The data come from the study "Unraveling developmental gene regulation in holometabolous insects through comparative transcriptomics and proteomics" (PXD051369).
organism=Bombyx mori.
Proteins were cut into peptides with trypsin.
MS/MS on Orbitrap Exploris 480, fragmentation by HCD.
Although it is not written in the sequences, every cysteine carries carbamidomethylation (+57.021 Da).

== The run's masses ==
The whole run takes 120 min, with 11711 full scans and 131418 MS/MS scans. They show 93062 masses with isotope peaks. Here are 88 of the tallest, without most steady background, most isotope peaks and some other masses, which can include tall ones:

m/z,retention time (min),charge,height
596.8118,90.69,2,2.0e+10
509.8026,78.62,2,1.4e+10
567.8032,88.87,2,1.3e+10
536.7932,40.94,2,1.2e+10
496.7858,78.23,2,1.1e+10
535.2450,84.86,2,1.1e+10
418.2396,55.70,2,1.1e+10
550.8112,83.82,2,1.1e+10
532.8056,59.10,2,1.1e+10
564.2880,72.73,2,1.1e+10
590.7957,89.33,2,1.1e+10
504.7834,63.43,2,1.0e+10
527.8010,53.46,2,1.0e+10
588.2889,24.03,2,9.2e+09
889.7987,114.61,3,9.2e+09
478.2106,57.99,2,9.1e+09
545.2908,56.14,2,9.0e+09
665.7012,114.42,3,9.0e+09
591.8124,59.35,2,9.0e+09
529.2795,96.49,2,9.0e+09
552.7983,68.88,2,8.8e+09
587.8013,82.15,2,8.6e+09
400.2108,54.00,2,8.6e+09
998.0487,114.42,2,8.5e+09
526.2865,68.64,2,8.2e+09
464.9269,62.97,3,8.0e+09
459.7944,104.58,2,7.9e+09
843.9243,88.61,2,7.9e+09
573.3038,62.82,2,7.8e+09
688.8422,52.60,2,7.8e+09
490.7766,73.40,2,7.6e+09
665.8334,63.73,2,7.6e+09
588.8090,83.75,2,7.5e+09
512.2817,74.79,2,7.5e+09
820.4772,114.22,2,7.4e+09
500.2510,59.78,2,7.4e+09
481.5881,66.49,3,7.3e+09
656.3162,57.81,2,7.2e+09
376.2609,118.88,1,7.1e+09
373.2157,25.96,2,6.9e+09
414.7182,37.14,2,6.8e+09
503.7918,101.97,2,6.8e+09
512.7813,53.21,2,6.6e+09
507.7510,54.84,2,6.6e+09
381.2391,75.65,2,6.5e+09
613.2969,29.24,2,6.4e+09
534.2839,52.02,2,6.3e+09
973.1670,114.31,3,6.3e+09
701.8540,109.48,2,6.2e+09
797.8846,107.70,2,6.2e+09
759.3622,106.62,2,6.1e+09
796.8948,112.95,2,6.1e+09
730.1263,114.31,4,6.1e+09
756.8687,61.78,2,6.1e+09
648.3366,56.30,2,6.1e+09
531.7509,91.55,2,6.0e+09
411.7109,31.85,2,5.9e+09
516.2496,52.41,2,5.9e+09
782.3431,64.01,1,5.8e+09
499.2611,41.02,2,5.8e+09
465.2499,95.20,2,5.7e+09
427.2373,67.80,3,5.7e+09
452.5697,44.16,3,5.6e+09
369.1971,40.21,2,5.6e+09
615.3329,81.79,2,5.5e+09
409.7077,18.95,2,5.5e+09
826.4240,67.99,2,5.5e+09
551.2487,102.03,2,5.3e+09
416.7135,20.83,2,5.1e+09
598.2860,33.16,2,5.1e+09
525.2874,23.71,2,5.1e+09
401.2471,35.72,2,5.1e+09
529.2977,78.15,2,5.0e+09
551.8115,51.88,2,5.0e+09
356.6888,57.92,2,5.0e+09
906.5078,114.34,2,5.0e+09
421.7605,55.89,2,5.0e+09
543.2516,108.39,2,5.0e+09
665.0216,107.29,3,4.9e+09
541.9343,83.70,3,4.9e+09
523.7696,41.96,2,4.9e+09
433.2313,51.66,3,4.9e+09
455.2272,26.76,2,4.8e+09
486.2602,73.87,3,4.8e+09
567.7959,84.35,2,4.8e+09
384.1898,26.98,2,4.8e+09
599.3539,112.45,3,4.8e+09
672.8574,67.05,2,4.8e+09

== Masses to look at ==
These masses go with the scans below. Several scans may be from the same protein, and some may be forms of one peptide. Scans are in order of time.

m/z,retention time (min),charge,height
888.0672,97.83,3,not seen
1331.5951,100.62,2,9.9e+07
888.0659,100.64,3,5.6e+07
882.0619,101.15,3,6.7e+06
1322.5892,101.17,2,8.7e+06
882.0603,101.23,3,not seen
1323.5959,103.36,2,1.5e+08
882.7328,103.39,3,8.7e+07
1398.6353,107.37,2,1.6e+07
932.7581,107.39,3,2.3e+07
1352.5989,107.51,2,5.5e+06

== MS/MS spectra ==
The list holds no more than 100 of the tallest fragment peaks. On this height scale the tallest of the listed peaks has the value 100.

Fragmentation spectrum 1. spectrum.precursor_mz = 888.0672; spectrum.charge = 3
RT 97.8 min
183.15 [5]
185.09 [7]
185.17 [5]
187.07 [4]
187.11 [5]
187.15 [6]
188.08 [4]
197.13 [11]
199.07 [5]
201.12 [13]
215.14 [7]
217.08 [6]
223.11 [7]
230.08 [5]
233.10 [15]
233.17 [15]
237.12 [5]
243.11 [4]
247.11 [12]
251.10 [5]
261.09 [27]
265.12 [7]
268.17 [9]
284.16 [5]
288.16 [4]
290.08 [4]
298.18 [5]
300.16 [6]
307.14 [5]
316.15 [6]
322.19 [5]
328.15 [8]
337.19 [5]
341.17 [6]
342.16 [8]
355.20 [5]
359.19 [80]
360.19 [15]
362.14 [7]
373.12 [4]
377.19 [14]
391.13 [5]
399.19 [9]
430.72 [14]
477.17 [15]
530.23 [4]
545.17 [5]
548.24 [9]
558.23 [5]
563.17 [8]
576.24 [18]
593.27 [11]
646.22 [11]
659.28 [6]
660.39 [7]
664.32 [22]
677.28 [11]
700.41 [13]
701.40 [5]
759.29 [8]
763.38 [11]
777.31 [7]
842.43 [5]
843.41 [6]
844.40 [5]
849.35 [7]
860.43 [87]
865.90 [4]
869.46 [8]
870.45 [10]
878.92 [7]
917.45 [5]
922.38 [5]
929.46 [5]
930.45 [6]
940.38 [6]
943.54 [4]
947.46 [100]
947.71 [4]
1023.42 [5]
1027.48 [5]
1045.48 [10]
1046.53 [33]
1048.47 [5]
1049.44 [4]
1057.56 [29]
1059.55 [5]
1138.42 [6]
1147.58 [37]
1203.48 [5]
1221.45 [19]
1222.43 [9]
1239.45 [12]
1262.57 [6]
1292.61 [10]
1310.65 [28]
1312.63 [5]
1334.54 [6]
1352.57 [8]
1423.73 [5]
First choice: METDVTGDCETLYTVSPVASEW[Oxidation]R
How sure: 75%
Close rivals: -
From: Vitellogenin (VG, Q27309), if the peptide is right
Assignments:
mz,ion
185.09,SP internal
187.11,VS internal
187.15,TL-CO internal
197.13,PV internal
199.07,TD-H2O internal
201.12,VT internal
215.14,TL internal
217.08,TD internal
233.10,a2
237.12,YT-CO internal
247.11,YT-H2O internal
261.09,b2
265.12,YT internal
268.17,PVA internal
284.16,VSP internal
288.16,TVS internal
290.08,CE internal
316.15,TDV internal
355.20,SPVA internal
359.19,y2-H2O
362.14,b3
373.12,CET-H2O internal
377.19,y2
391.13,CET internal
430.72,y7 2+
477.17,b4
548.24,a5
558.23,b5-H2O
576.24,b5
593.27,y4
659.28,b6-H2O
677.28,b6
763.38,y6
842.43,y7-H2O
843.41,y7-NH3
849.35,b8
860.43,y7
929.46,y8-H2O
930.45,y8-NH3
947.46,y8
1046.53,y9
1138.42,b10
1147.58,y10
1221.45,b11-H2O
1239.45,b11
1310.65,y11
1334.54,b12-H2O
1352.57,b12
1423.73,y12

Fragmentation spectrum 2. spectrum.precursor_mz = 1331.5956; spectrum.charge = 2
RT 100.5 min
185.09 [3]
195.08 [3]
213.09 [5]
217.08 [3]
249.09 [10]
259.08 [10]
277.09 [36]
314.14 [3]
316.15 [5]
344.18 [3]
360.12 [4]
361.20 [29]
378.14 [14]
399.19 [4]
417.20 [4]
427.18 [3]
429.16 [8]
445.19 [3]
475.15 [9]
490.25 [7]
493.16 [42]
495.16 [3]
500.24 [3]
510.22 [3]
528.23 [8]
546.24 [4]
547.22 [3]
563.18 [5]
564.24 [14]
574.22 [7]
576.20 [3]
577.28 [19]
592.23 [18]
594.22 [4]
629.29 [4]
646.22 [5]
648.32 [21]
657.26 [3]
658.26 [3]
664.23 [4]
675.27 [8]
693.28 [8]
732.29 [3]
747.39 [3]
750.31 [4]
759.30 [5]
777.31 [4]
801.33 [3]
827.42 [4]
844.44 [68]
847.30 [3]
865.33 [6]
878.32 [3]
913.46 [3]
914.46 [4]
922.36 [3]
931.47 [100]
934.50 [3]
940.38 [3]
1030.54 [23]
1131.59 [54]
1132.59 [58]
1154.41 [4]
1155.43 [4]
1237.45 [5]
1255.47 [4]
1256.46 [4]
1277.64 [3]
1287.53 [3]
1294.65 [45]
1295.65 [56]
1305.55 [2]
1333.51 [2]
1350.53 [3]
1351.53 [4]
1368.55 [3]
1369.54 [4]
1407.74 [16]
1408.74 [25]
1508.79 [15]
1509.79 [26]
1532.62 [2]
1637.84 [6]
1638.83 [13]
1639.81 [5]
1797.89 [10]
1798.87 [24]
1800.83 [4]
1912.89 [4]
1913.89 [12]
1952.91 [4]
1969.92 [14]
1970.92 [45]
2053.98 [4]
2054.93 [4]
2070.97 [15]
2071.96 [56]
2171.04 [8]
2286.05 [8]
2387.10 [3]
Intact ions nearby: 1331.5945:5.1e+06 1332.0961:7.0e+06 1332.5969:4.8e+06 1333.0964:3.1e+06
First choice: M[Oxidation]ETDVTGDCETLYTVSPVASEWR
How sure: 99%
Close rivals: -
From: Vitellogenin (VG, Q27309)
Assignments:
mz,ion
185.09,SP internal
213.09,b2-CH4SO
217.08,TD internal
249.09,a2
259.08,b2-H2O
277.09,b2
314.14,b3-CH4SO
316.15,TDV internal
344.18,y2-NH3
360.12,b3-H2O
361.20,y2
378.14,b3
417.20,TDVT internal
429.16,b4-CH4SO
475.15,b4-H2O
490.25,y3
493.16,b4
528.23,b5-CH4SO
564.24,a5
574.22,b5-H2O
577.28,y4
592.23,b5
648.32,y5
675.27,b6-H2O
693.28,b6
732.29,b7-H2O
747.39,y6
750.31,b7
801.33,b8-CH4SO
827.42,y7-NH3
844.44,y7
865.33,b8
913.46,y8-H2O
914.46,y8-NH3
931.47,y8
1030.54,y9
1131.59,y10
1132.59,y10 isotope
1154.41,b10
1237.45,b11-H2O
1255.47,b11
1277.64,y11-NH3
1294.65,y11
1295.65,y11 isotope
1350.53,b12-H2O
1351.53,b12-H2O isotope
1368.55,b12
1407.74,y12
1408.74,y12 isotope
1508.79,y13
1509.79,y13 isotope
1637.84,y14
1797.89,y15
1912.89,y16
1952.91,y17-NH3
1969.92,y17
2070.97,y18

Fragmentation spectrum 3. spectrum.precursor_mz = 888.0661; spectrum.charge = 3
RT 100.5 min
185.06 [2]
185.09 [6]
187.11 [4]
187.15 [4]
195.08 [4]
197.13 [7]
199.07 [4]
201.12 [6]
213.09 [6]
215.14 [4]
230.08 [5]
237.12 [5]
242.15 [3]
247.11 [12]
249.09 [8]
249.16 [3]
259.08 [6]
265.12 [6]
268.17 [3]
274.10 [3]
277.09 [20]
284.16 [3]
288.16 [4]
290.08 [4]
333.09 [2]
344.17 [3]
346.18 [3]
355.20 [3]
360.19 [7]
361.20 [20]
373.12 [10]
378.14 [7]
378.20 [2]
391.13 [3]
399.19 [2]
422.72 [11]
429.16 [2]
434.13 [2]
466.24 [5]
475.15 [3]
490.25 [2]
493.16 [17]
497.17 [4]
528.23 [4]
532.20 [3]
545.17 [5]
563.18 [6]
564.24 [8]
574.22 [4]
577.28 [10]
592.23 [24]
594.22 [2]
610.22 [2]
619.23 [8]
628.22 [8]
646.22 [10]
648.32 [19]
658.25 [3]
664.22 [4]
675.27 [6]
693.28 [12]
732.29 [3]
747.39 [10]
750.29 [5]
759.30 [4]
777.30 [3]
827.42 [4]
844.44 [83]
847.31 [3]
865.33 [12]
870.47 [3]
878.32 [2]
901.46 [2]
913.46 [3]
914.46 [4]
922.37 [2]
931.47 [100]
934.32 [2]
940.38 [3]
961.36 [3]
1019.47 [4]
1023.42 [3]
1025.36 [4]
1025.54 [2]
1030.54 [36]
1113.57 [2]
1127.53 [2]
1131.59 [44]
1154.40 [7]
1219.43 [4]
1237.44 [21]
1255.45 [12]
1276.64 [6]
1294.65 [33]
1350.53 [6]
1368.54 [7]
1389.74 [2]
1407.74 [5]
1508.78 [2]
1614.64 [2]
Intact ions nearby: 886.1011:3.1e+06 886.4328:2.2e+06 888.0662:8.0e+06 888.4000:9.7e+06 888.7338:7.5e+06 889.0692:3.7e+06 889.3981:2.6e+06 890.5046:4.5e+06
The same neutral mass as scan 2, at another charge and at about the same time. Shared peaks include that scan's y6, y7, y8, y9, y10, y11, y12 and y13.
First choice: M[Oxidation]ETDVTGDCETLYTVSPVASEWR
How sure: 99%
Close rivals: -
From: Vitellogenin (VG, Q27309)
Assignments:
mz,ion
185.09,SP internal
187.11,VS internal
187.15,TL-CO internal
197.13,PV internal
201.12,VT internal
213.09,b2-CH4SO
215.14,TL internal
237.12,YT-CO internal
247.11,YT-H2O internal
249.09,a2
259.08,b2-H2O
265.12,YT internal
268.17,PVA internal
274.10,TGD internal
277.09,b2
284.16,VSP internal
288.16,TVS internal
290.08,CE internal
333.09,GDC internal
344.17,y2-NH3
355.20,SPVA internal
360.19,TLY-H2O internal
361.20,y2
373.12,CET-H2O internal
378.14,b3
378.20,TLY internal
391.13,CET internal
422.72,y7 2+
429.16,b4-CH4SO
434.13,TGDC internal
466.24,y8 2+
475.15,b4-H2O
490.25,y3
493.16,b4
528.23,b5-CH4SO
564.24,a5
574.22,b5-H2O
577.28,y4
592.23,b5
648.32,y5
675.27,b6-H2O
693.28,b6
732.29,b7-H2O
747.39,y6
827.42,y7-NH3
844.44,y7
865.33,b8
913.46,y8-H2O
914.46,y8-H2O isotope
931.47,y8
961.36,b9-CH4SO
1025.36,b9
1030.54,y9
1113.57,y10-H2O
1131.59,y10
1154.40,b10
1237.44,b11-H2O
1255.45,b11
1276.64,y11-H2O
1294.65,y11
1350.53,b12-H2O
1368.54,b12
1389.74,y12-H2O
1407.74,y12
1508.78,y13
1614.64,b14-H2O

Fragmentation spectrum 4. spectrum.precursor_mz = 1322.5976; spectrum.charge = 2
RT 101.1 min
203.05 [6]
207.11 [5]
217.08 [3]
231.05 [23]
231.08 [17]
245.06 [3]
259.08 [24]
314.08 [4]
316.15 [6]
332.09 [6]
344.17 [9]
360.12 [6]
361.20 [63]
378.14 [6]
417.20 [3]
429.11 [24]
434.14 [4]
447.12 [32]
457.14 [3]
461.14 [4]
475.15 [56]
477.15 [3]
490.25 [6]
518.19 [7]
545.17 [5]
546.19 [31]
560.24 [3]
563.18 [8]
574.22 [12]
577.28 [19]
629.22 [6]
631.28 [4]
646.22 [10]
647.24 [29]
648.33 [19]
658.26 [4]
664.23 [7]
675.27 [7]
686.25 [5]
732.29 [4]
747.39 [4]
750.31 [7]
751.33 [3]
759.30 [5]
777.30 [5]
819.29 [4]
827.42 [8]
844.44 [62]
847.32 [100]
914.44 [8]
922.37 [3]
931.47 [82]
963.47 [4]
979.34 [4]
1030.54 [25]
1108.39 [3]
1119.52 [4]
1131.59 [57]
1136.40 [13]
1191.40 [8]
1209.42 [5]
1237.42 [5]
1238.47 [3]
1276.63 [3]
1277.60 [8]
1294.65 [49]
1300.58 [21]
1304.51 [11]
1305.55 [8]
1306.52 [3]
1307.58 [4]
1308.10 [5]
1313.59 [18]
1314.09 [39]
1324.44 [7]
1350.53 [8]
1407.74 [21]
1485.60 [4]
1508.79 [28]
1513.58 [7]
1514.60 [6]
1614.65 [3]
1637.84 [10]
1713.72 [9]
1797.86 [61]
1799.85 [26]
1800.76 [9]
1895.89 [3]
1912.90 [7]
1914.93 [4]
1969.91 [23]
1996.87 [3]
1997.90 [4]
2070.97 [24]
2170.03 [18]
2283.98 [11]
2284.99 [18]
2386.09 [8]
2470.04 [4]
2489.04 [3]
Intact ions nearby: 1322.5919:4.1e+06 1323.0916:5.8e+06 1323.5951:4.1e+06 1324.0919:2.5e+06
Relative to scan 3, this peptide measures about 18.00 Da lighter. Shared peaks include scan 3's y6, y7, y8, y9, y10, y11, y12 and y13. Moved by the same mass: that scan's b6 to 675.27, b8 to 847.32, b10 to 1136.40, b12 to 1350.53.
First choice: M[Oxidation]E[Dehydrated]TDVTGDCETLYTVSPVASEWR
How sure: 60%
Close rivals: M[Oxidation]ETD[Dehydrated]VTGDCETLYTVSPVASEWR (confidence 30%)
From: Vitellogenin (VG, Q27309)
Assignments (first sequence):
mz,ion
217.08,TD internal
231.08,a2
259.08,b2
316.15,TDV internal
344.17,y2-NH3
360.12,b3
361.20,y2
417.20,TDVT internal
434.14,TGDC internal
457.14,b4-H2O
475.15,b4
490.25,y3
560.24,y4-NH3
574.22,b5
577.28,y4
631.28,y5-NH3
675.27,b6
732.29,b7
747.39,y6
827.42,y7-NH3
844.44,y7
847.32,b8
914.44,y8-NH3
931.47,y8
1030.54,y9
1108.39,a10
1131.59,y10
1136.40,b10
1294.65,y11
1313.59,parent-H2O 2+
1314.09,parent-NH3 2+
1350.53,b12
1407.74,y12
1485.60,a13
1508.79,y13
1513.58,b13
1614.65,b14
1637.84,y14
1713.72,b15
1797.86,y15
1800.76,b16
1912.90,y16
1969.91,y17
1996.87,b18
2070.97,y18
2170.03,y19
2283.98,b21
2284.99,b21 isotope
2386.09,y21
2470.04,b22

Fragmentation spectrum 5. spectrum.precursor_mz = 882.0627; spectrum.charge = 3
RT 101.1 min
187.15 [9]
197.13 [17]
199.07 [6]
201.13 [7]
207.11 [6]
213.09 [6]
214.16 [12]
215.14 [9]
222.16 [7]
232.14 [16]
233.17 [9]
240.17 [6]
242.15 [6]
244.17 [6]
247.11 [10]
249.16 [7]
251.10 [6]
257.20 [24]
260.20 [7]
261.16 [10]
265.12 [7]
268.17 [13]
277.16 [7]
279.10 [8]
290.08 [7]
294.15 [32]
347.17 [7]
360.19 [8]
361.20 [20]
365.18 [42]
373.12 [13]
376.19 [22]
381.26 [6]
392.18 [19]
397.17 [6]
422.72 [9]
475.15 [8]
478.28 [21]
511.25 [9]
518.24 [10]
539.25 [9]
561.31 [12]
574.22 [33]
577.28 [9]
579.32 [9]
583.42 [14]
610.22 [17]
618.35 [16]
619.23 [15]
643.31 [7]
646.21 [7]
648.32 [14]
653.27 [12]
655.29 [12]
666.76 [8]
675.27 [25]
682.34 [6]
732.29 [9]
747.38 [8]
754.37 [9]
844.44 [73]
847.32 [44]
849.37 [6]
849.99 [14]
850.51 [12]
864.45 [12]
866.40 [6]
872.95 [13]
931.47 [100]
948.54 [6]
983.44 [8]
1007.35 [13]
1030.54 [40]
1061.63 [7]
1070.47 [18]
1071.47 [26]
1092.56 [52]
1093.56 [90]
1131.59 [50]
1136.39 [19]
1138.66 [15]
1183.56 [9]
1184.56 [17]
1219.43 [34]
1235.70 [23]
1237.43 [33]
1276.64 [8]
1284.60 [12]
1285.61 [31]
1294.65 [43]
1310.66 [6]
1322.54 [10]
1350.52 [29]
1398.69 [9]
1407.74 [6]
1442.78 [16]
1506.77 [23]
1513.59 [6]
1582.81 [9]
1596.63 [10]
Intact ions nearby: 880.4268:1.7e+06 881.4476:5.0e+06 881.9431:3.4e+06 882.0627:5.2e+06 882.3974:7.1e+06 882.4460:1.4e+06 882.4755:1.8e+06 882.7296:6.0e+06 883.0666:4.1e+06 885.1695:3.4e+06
First choice: M[Oxidation]ETD[Dehydrated]VTGDCETLYTVSPVASEWR
How sure: 35%
Close rivals: M[Oxidation]ET[Dehydrated]DVTGDCETLYTVSPVASEWR (confidence 25%); M[Oxidation]ETDVT[Dehydrated]GDCETLYTVSPVASEWR (confidence 10%); M[Oxidation]ETDVTGD[Dehydrated]CETLYTVSPVASEWR (confidence 10%)
From: Vitellogenin (VG, Q27309), if the peptide is right
Assignments (first sequence):
mz,ion
187.15,TL-CO internal
197.13,PV internal
199.07,TD[Dehydrated] internal
201.13,VT internal
213.09,b2-CH4SO
215.14,TL internal
247.11,YT-H2O internal
249.16,LY-CO internal
265.12,YT internal
268.17,PVA internal
277.16,LY internal
290.08,CE internal
361.20,y2
422.72,y7 2+
475.15,b4
574.22,b5
577.28,y4
648.32,y5
675.27,b6
732.29,b7
747.38,y6
844.44,y7
847.32,b8
931.47,y8
1007.35,b9
1030.54,y9
1131.59,y10
1136.39,b10
1184.56,y21 2+
1219.43,b11-H2O
1237.43,b11
1276.64,y11-H2O
1294.65,y11
1322.54,a12
1350.52,b12
1407.74,y12
1513.59,b13
1596.63,b14-H2O

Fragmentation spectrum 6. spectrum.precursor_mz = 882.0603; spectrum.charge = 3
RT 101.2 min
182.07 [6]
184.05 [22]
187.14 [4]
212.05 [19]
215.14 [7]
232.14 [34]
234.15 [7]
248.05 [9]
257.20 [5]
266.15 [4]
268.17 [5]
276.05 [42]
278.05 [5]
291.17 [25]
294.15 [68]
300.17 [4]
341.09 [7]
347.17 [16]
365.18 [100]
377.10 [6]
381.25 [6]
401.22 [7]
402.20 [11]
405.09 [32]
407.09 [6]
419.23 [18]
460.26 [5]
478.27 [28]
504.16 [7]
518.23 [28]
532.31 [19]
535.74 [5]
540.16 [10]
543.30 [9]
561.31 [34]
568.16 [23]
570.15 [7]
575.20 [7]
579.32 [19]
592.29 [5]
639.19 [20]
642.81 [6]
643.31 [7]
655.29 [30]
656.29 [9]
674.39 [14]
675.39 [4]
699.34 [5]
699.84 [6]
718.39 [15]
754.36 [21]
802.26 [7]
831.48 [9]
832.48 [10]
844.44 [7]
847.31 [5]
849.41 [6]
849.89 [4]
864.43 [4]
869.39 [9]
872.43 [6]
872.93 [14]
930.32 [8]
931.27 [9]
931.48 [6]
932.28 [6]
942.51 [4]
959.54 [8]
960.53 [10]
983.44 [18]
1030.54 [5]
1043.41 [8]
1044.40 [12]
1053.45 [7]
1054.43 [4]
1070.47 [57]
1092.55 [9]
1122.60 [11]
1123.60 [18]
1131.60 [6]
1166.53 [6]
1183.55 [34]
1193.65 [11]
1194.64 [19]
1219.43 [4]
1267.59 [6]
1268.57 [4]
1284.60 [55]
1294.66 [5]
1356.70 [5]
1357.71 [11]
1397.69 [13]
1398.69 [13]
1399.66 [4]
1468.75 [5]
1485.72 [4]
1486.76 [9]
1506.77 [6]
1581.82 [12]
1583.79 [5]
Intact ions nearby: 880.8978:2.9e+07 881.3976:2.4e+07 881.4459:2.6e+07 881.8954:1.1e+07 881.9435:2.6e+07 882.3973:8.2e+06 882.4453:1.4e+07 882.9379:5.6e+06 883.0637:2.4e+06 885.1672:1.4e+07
First choice: M[Oxidation]ETD[Dehydrated]VTGDCETLYTVSPVASEWR
How sure: 10%
Close rivals: M[Oxidation]ETDVTGD[Dehydrated]CETLYTVSPVASEWR (confidence 10%); M[Oxidation]ETDVT[Dehydrated]GDCETLYTVSPVASEWR (confidence 5%); M[Oxidation]ET[Dehydrated]DVTGDCETLYTVSPVASEWR (confidence 5%)
From: Vitellogenin (VG, Q27309), if the peptide is right
Assignments (first sequence):
mz,ion
844.44,y7
847.31,b8
931.48,y8
1030.54,y9
1131.60,y10
1219.43,b11-H2O
1294.66,y11

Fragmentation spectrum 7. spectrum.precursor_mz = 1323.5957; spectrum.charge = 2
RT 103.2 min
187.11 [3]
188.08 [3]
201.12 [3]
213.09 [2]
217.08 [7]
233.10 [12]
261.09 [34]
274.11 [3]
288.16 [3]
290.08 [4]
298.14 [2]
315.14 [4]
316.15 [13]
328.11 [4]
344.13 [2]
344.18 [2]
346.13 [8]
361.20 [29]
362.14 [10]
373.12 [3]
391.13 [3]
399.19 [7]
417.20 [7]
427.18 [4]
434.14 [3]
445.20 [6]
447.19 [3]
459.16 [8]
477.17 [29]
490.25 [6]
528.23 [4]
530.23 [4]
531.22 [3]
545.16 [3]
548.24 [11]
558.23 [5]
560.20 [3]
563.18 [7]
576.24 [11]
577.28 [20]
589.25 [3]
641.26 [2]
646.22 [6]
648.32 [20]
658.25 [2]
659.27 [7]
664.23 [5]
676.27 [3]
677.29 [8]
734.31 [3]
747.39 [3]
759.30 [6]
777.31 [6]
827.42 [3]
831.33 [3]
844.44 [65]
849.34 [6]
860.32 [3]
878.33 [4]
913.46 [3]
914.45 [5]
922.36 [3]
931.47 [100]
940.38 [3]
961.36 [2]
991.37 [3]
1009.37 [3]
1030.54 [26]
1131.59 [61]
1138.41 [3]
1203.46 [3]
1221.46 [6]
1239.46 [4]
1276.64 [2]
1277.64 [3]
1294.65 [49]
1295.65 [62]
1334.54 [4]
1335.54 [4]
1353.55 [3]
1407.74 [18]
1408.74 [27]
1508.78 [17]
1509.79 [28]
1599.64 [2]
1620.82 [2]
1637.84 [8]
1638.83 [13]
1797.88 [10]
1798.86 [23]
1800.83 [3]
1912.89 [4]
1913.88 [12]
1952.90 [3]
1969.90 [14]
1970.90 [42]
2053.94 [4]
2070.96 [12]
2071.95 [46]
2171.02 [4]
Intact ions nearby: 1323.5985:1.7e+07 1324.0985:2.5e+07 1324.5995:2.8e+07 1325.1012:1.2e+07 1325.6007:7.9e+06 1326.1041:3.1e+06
Relative to scan 3, the neutral mass is about 16.00 Da lighter. Shared peaks include that scan's y6, y7, y8, y9, y10, y11, y12 and y13. Moved by the same mass: scan 3's b2 to 261.09, b3 to 362.14, b4 to 477.17, b5 to 576.24, b6 to 677.29.
First choice: METDVTGDCETLYTVSPVASEWR
How sure: 99%
Close rivals: -
From: Vitellogenin (VG, Q27309)
Assignments:
mz,ion
187.11,VS internal
201.12,VT internal
217.08,TD internal
233.10,a2
261.09,b2
274.11,TGD internal
288.16,TVS internal
290.08,CE internal
298.14,TDV-H2O internal
316.15,TDV internal
328.11,ETD-H2O internal
344.13,b3-H2O
344.18,y2-NH3
346.13,ETD internal
361.20,y2
362.14,b3
373.12,CET-H2O internal
391.13,CET internal
417.20,TDVT internal
434.14,TGDC internal
445.20,ETDV internal
459.16,b4-H2O
477.17,b4
490.25,y3
548.24,a5
558.23,b5-H2O
576.24,b5
577.28,y4
648.32,y5
659.27,b6-H2O
677.29,b6
734.31,b7
747.39,y6
827.42,y7-NH3
831.33,b8-H2O
844.44,y7
849.34,b8
913.46,y8-H2O
931.47,y8
1009.37,b9
1030.54,y9
1131.59,y10
1138.41,b10
1221.46,b11-H2O
1239.46,b11
1276.64,y11-H2O
1277.64,y11-H2O isotope
1294.65,y11
1295.65,y11 isotope
1334.54,b12-H2O
1335.54,b12-H2O isotope
1407.74,y12
1408.74,y12 isotope
1508.78,y13
1509.79,y13 isotope
1637.84,y14
1638.83,y14 isotope
1912.89,y16
1952.90,y17-NH3
1969.90,y17
2053.94,y18-NH3
2070.96,y18

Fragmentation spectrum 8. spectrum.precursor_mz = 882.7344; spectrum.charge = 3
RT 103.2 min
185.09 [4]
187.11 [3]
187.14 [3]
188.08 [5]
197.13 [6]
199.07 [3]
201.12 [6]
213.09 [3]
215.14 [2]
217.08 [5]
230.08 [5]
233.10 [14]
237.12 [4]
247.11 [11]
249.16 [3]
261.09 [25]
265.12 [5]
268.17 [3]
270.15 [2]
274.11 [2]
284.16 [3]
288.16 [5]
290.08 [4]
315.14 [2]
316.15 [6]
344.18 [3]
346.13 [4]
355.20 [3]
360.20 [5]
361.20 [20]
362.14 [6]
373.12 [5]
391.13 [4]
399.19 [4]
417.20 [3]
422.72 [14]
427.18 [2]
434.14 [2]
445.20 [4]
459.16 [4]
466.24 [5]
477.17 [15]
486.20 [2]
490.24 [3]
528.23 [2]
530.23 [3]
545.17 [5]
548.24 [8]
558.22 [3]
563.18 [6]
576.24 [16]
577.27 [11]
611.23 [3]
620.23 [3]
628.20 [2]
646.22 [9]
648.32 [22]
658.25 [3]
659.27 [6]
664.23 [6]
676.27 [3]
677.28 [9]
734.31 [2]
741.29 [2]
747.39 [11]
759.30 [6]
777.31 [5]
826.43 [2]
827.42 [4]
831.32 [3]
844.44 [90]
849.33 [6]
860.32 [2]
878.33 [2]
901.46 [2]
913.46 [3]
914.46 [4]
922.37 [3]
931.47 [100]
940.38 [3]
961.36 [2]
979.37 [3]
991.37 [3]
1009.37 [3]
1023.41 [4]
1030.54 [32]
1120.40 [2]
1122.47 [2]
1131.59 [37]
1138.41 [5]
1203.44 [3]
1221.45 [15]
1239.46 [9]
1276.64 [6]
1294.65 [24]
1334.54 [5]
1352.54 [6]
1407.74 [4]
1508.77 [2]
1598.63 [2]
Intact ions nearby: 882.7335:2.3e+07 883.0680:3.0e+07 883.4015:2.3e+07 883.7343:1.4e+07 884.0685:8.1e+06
The same neutral mass as scan 7, in a different charge state and at about the same time. The peaks in common include scan 7's y6, y7, y8, y9, y10, y11, y12 and y13.
First choice: METDVTGDCETLYTVSPVASEWR
How sure: 99%
Close rivals: -
From: Vitellogenin (VG, Q27309)
Assignments:
mz,ion
185.09,SP internal
187.11,VS internal
187.14,TL-CO internal
197.13,PV internal
199.07,TD-H2O internal
201.12,VT internal
215.14,TL internal
217.08,TD internal
233.10,a2
237.12,YT-CO internal
247.11,YT-H2O internal
261.09,b2
265.12,YT internal
268.17,PVA internal
270.15,TVS-H2O internal
274.11,TGD internal
284.16,VSP internal
288.16,TVS internal
290.08,CE internal
316.15,TDV internal
344.18,y2-NH3
346.13,ETD internal
355.20,SPVA internal
361.20,y2
362.14,b3
373.12,CET-H2O internal
391.13,CET internal
417.20,TDVT internal
422.72,y7 2+
434.14,TGDC internal
445.20,ETDV internal
459.16,b4-H2O
466.24,y8 2+
477.17,b4
490.24,y3
548.24,a5
558.22,b5-H2O
576.24,b5
577.27,y4
648.32,y5
659.27,b6-H2O
677.28,b6
734.31,b7
747.39,y6
826.43,y7-H2O
827.42,y7-NH3
831.32,b8-H2O
844.44,y7
849.33,b8
913.46,y8-H2O
931.47,y8
1009.37,b9
1030.54,y9
1120.40,b10-H2O
1131.59,y10
1138.41,b10
1221.45,b11-H2O
1239.46,b11
1276.64,y11-H2O
1294.65,y11
1334.54,b12-H2O
1352.54,b12
1407.74,y12
1508.77,y13

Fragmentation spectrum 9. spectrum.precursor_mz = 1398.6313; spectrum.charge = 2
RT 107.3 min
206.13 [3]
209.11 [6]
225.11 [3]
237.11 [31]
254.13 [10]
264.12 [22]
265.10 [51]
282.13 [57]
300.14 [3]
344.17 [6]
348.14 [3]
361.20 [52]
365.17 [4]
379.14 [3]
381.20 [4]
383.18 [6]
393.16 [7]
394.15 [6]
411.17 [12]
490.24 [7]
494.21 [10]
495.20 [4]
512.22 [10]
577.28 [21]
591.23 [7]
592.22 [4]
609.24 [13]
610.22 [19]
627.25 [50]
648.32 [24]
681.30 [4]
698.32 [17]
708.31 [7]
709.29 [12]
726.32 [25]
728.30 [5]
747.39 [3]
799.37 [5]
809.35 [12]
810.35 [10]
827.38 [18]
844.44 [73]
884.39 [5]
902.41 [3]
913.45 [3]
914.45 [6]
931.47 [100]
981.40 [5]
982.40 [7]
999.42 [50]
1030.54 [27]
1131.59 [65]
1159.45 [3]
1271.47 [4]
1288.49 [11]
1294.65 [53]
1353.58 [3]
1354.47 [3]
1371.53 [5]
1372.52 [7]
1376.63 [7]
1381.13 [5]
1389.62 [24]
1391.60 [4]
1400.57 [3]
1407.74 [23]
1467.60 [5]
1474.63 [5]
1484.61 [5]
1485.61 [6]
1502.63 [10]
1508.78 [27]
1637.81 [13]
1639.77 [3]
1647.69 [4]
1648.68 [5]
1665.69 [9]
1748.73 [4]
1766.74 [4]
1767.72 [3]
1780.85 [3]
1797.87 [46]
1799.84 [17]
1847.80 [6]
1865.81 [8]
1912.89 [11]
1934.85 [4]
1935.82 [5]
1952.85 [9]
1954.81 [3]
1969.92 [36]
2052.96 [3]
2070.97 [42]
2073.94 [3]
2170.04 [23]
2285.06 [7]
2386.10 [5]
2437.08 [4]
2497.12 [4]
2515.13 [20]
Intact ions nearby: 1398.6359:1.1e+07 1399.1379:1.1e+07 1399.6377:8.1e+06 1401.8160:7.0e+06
First choice: unassigned

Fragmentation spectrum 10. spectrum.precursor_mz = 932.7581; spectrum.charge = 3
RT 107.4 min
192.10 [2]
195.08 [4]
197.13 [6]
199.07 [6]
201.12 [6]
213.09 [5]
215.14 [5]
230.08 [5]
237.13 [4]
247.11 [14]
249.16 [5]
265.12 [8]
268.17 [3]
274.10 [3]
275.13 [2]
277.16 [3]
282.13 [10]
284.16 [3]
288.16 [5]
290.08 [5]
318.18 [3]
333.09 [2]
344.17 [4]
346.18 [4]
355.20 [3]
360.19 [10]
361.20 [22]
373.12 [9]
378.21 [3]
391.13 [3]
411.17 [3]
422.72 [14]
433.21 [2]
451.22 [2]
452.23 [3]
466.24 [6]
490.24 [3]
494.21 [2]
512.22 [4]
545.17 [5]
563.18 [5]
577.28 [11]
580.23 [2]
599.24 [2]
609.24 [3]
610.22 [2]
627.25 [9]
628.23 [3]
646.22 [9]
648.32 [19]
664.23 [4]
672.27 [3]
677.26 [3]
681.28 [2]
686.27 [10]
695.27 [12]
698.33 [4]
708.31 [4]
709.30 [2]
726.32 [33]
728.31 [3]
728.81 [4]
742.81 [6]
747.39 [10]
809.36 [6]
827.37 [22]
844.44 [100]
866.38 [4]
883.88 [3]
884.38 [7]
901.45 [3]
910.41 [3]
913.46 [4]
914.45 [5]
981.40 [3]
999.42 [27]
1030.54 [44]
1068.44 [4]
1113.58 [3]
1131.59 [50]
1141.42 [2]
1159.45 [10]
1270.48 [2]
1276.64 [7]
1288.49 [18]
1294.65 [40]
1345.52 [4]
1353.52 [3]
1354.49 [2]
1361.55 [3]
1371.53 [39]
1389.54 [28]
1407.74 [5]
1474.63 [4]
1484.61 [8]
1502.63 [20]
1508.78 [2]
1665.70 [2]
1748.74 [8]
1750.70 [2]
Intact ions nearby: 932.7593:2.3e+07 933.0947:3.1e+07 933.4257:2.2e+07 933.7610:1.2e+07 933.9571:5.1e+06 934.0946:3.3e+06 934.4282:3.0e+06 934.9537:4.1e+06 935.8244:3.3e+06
Compared with scan 8, the neutral mass is about 150.07 Da heavier. Shared peaks include that scan's y7, y7 2+, y8 2+, y9, y10, y11, y12 and y13. Shifted by that mass: scan 8's b2 to 411.17 (b3 here), b3 to 512.22 (b4 here), b4 to 627.25 (b5 here), b5 to 726.32 (b6 here), b6 to 827.37 (b7 here).
First choice: KMETDVTGDCETLYTVSPVASEWR, carrying a sodium ion in place of a proton (+21.982 Da) at an undetermined site
How sure: 90%
Close rivals: -
From: Vitellogenin (VG, Q27309)
Assignments:
mz,ion
197.13,PV internal
201.12,VT internal
215.14,TL internal
247.11,YT-H2O internal
249.16,LY-CO internal
265.12,YT internal
268.17,PVA internal
274.10,TGD internal
277.16,LY internal
284.16,VSP internal
288.16,TVS internal
290.08,CE internal
333.09,GDC internal
344.17,y2-NH3
355.20,SPVA internal
360.19,TLY-H2O internal
361.20,y2
373.12,CET-H2O internal
378.21,TLY internal
391.13,CET internal
411.17,b3
422.72,y7 2+
451.22,YTVS internal
466.24,y8 2+
490.24,y3
494.21,b4-H2O
512.22,b4
577.28,y4
580.23,b10 2+
609.24,b5-H2O
610.22,b5-NH3
627.25,b5
648.32,y5
686.27,b12-H2O 2+
695.27,b12 2+
708.31,b6-H2O
709.30,b6-NH3
726.32,b6
742.81,b13-H2O 2+
747.39,y6
809.36,b7-H2O
827.37,b7
844.44,y7
866.38,b8-H2O
883.88,b15 2+
884.38,b8
913.46,y8-H2O
914.45,y8-NH3
981.40,b9-H2O
999.42,b9
1030.54,y9
1113.58,y10-H2O
1131.59,y10
1159.45,b10
1270.48,b11-H2O
1276.64,y11-H2O
1288.49,b11
1294.65,y11
1361.55,a12
1371.53,b12-H2O
1389.54,b12
1407.74,y12
1474.63,a13
1484.61,b13-H2O
1502.63,b13
1508.78,y13
1665.70,b14
1748.74,b15-H2O

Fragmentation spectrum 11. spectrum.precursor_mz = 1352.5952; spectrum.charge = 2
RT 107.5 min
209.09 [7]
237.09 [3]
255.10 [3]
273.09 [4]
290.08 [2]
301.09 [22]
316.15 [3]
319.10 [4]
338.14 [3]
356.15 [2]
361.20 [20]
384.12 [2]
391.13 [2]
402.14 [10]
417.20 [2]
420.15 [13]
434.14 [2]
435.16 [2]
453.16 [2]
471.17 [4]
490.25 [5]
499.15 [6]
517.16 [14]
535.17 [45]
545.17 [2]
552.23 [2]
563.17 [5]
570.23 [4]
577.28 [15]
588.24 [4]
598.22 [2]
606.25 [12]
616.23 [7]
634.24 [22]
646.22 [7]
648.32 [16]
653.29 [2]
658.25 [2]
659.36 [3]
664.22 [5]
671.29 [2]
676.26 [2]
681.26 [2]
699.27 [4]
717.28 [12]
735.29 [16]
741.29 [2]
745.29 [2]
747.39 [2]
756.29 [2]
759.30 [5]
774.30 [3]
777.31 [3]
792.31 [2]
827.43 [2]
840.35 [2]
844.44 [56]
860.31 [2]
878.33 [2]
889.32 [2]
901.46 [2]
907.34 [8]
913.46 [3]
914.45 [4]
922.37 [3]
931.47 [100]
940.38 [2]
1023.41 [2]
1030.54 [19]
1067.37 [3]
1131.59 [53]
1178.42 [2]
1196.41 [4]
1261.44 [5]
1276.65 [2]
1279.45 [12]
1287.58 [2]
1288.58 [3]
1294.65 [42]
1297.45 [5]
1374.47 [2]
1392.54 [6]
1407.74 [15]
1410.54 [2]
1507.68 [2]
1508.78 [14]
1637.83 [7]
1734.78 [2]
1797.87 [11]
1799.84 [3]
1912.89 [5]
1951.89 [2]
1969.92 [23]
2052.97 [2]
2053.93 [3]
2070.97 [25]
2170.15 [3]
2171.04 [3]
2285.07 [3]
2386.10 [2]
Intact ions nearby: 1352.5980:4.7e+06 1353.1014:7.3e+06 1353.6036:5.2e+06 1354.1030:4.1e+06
Compared with scan 2, the neutral mass is about 42.00 Da heavier. The peaks in common include scan 2's y11, y12, y13, y14, y15, y16, y17 and y18. Moved by the same mass: scan 2's b4 to 535.17, b5 to 634.24, b6 to 735.29, b7 to 792.31, b8 to 907.34.
First choice: [Acetyl]-M[Oxidation]ETDVTGDCETLYTVSPVASEWR
How sure: 65%
Close rivals: -
From: Vitellogenin (VG, Q27309), if the peptide is right
Assignments:
mz,ion
255.10,b2-CH4SO
290.08,CE internal
301.09,b2-H2O
316.15,TDV internal
319.10,b2
356.15,b3-CH4SO
361.20,y2
391.13,CET internal
402.14,b3-H2O
417.20,TDVT internal
420.15,b3
434.14,TGDC internal
471.17,b4-CH4SO
490.25,y3
517.16,b4-H2O
535.17,b4
577.28,y4
606.25,a5
616.23,b5-H2O
634.24,b5
648.32,y5
671.29,b6-CH4SO
717.28,b6-H2O
735.29,b6
747.39,y6
774.30,b7-H2O
792.31,b7
844.44,y7
907.34,b8
913.46,y8-H2O
914.45,y8-NH3
931.47,y8
1030.54,y9
1067.37,b9
1131.59,y10
1178.42,b10-H2O
1196.41,b10
1276.65,y11-H2O
1279.45,b11-H2O
1294.65,y11
1392.54,b12-H2O
1407.74,y12
1410.54,b12
1508.78,y13
1637.83,y14
1797.87,y15
1912.89,y16
1951.89,y17-H2O
1969.92,y17
2053.93,y18-NH3
2070.97,y18
2285.07,y20
2386.10,y21

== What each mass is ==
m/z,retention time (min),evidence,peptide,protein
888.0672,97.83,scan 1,METDVTGDCETLYTVSPVASEW[Oxidation]R (uncertain),"VG, if the peptide is right"
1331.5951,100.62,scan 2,M[Oxidation]ETDVTGDCETLYTVSPVASEWR,VG
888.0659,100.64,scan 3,M[Oxidation]ETDVTGDCETLYTVSPVASEWR,VG
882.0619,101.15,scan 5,M[Oxidation]ETD[Dehydrated]VTGDCETLYTVSPVASEWR (only a guess),"VG, if the peptide is right"
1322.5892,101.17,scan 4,M[Oxidation]E[Dehydrated]TDVTGDCETLYTVSPVASEWR (site uncertain),VG
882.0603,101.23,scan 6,M[Oxidation]ETD[Dehydrated]VTGDCETLYTVSPVASEWR (only a guess),"VG, if the peptide is right"
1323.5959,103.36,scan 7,METDVTGDCETLYTVSPVASEWR,VG
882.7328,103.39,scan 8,METDVTGDCETLYTVSPVASEWR,VG
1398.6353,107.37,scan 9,not assigned,-
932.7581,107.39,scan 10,"KMETDVTGDCETLYTVSPVASEWR plus a sodium ion in place of a proton (+21.982 Da), site not determined",VG
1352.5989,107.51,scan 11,[Acetyl]-M[Oxidation]ETDVTGDCETLYTVSPVASEWR (uncertain),"VG, if the peptide is right"

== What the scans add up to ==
- Scans 2, 3, 4, 7, 8 and 10: 2 peptides of Vitellogenin (VG, Q27309). These scans cover residues 175-198 of its 1782 residues. Scans 1, 5, 6 and 11 may belong here too.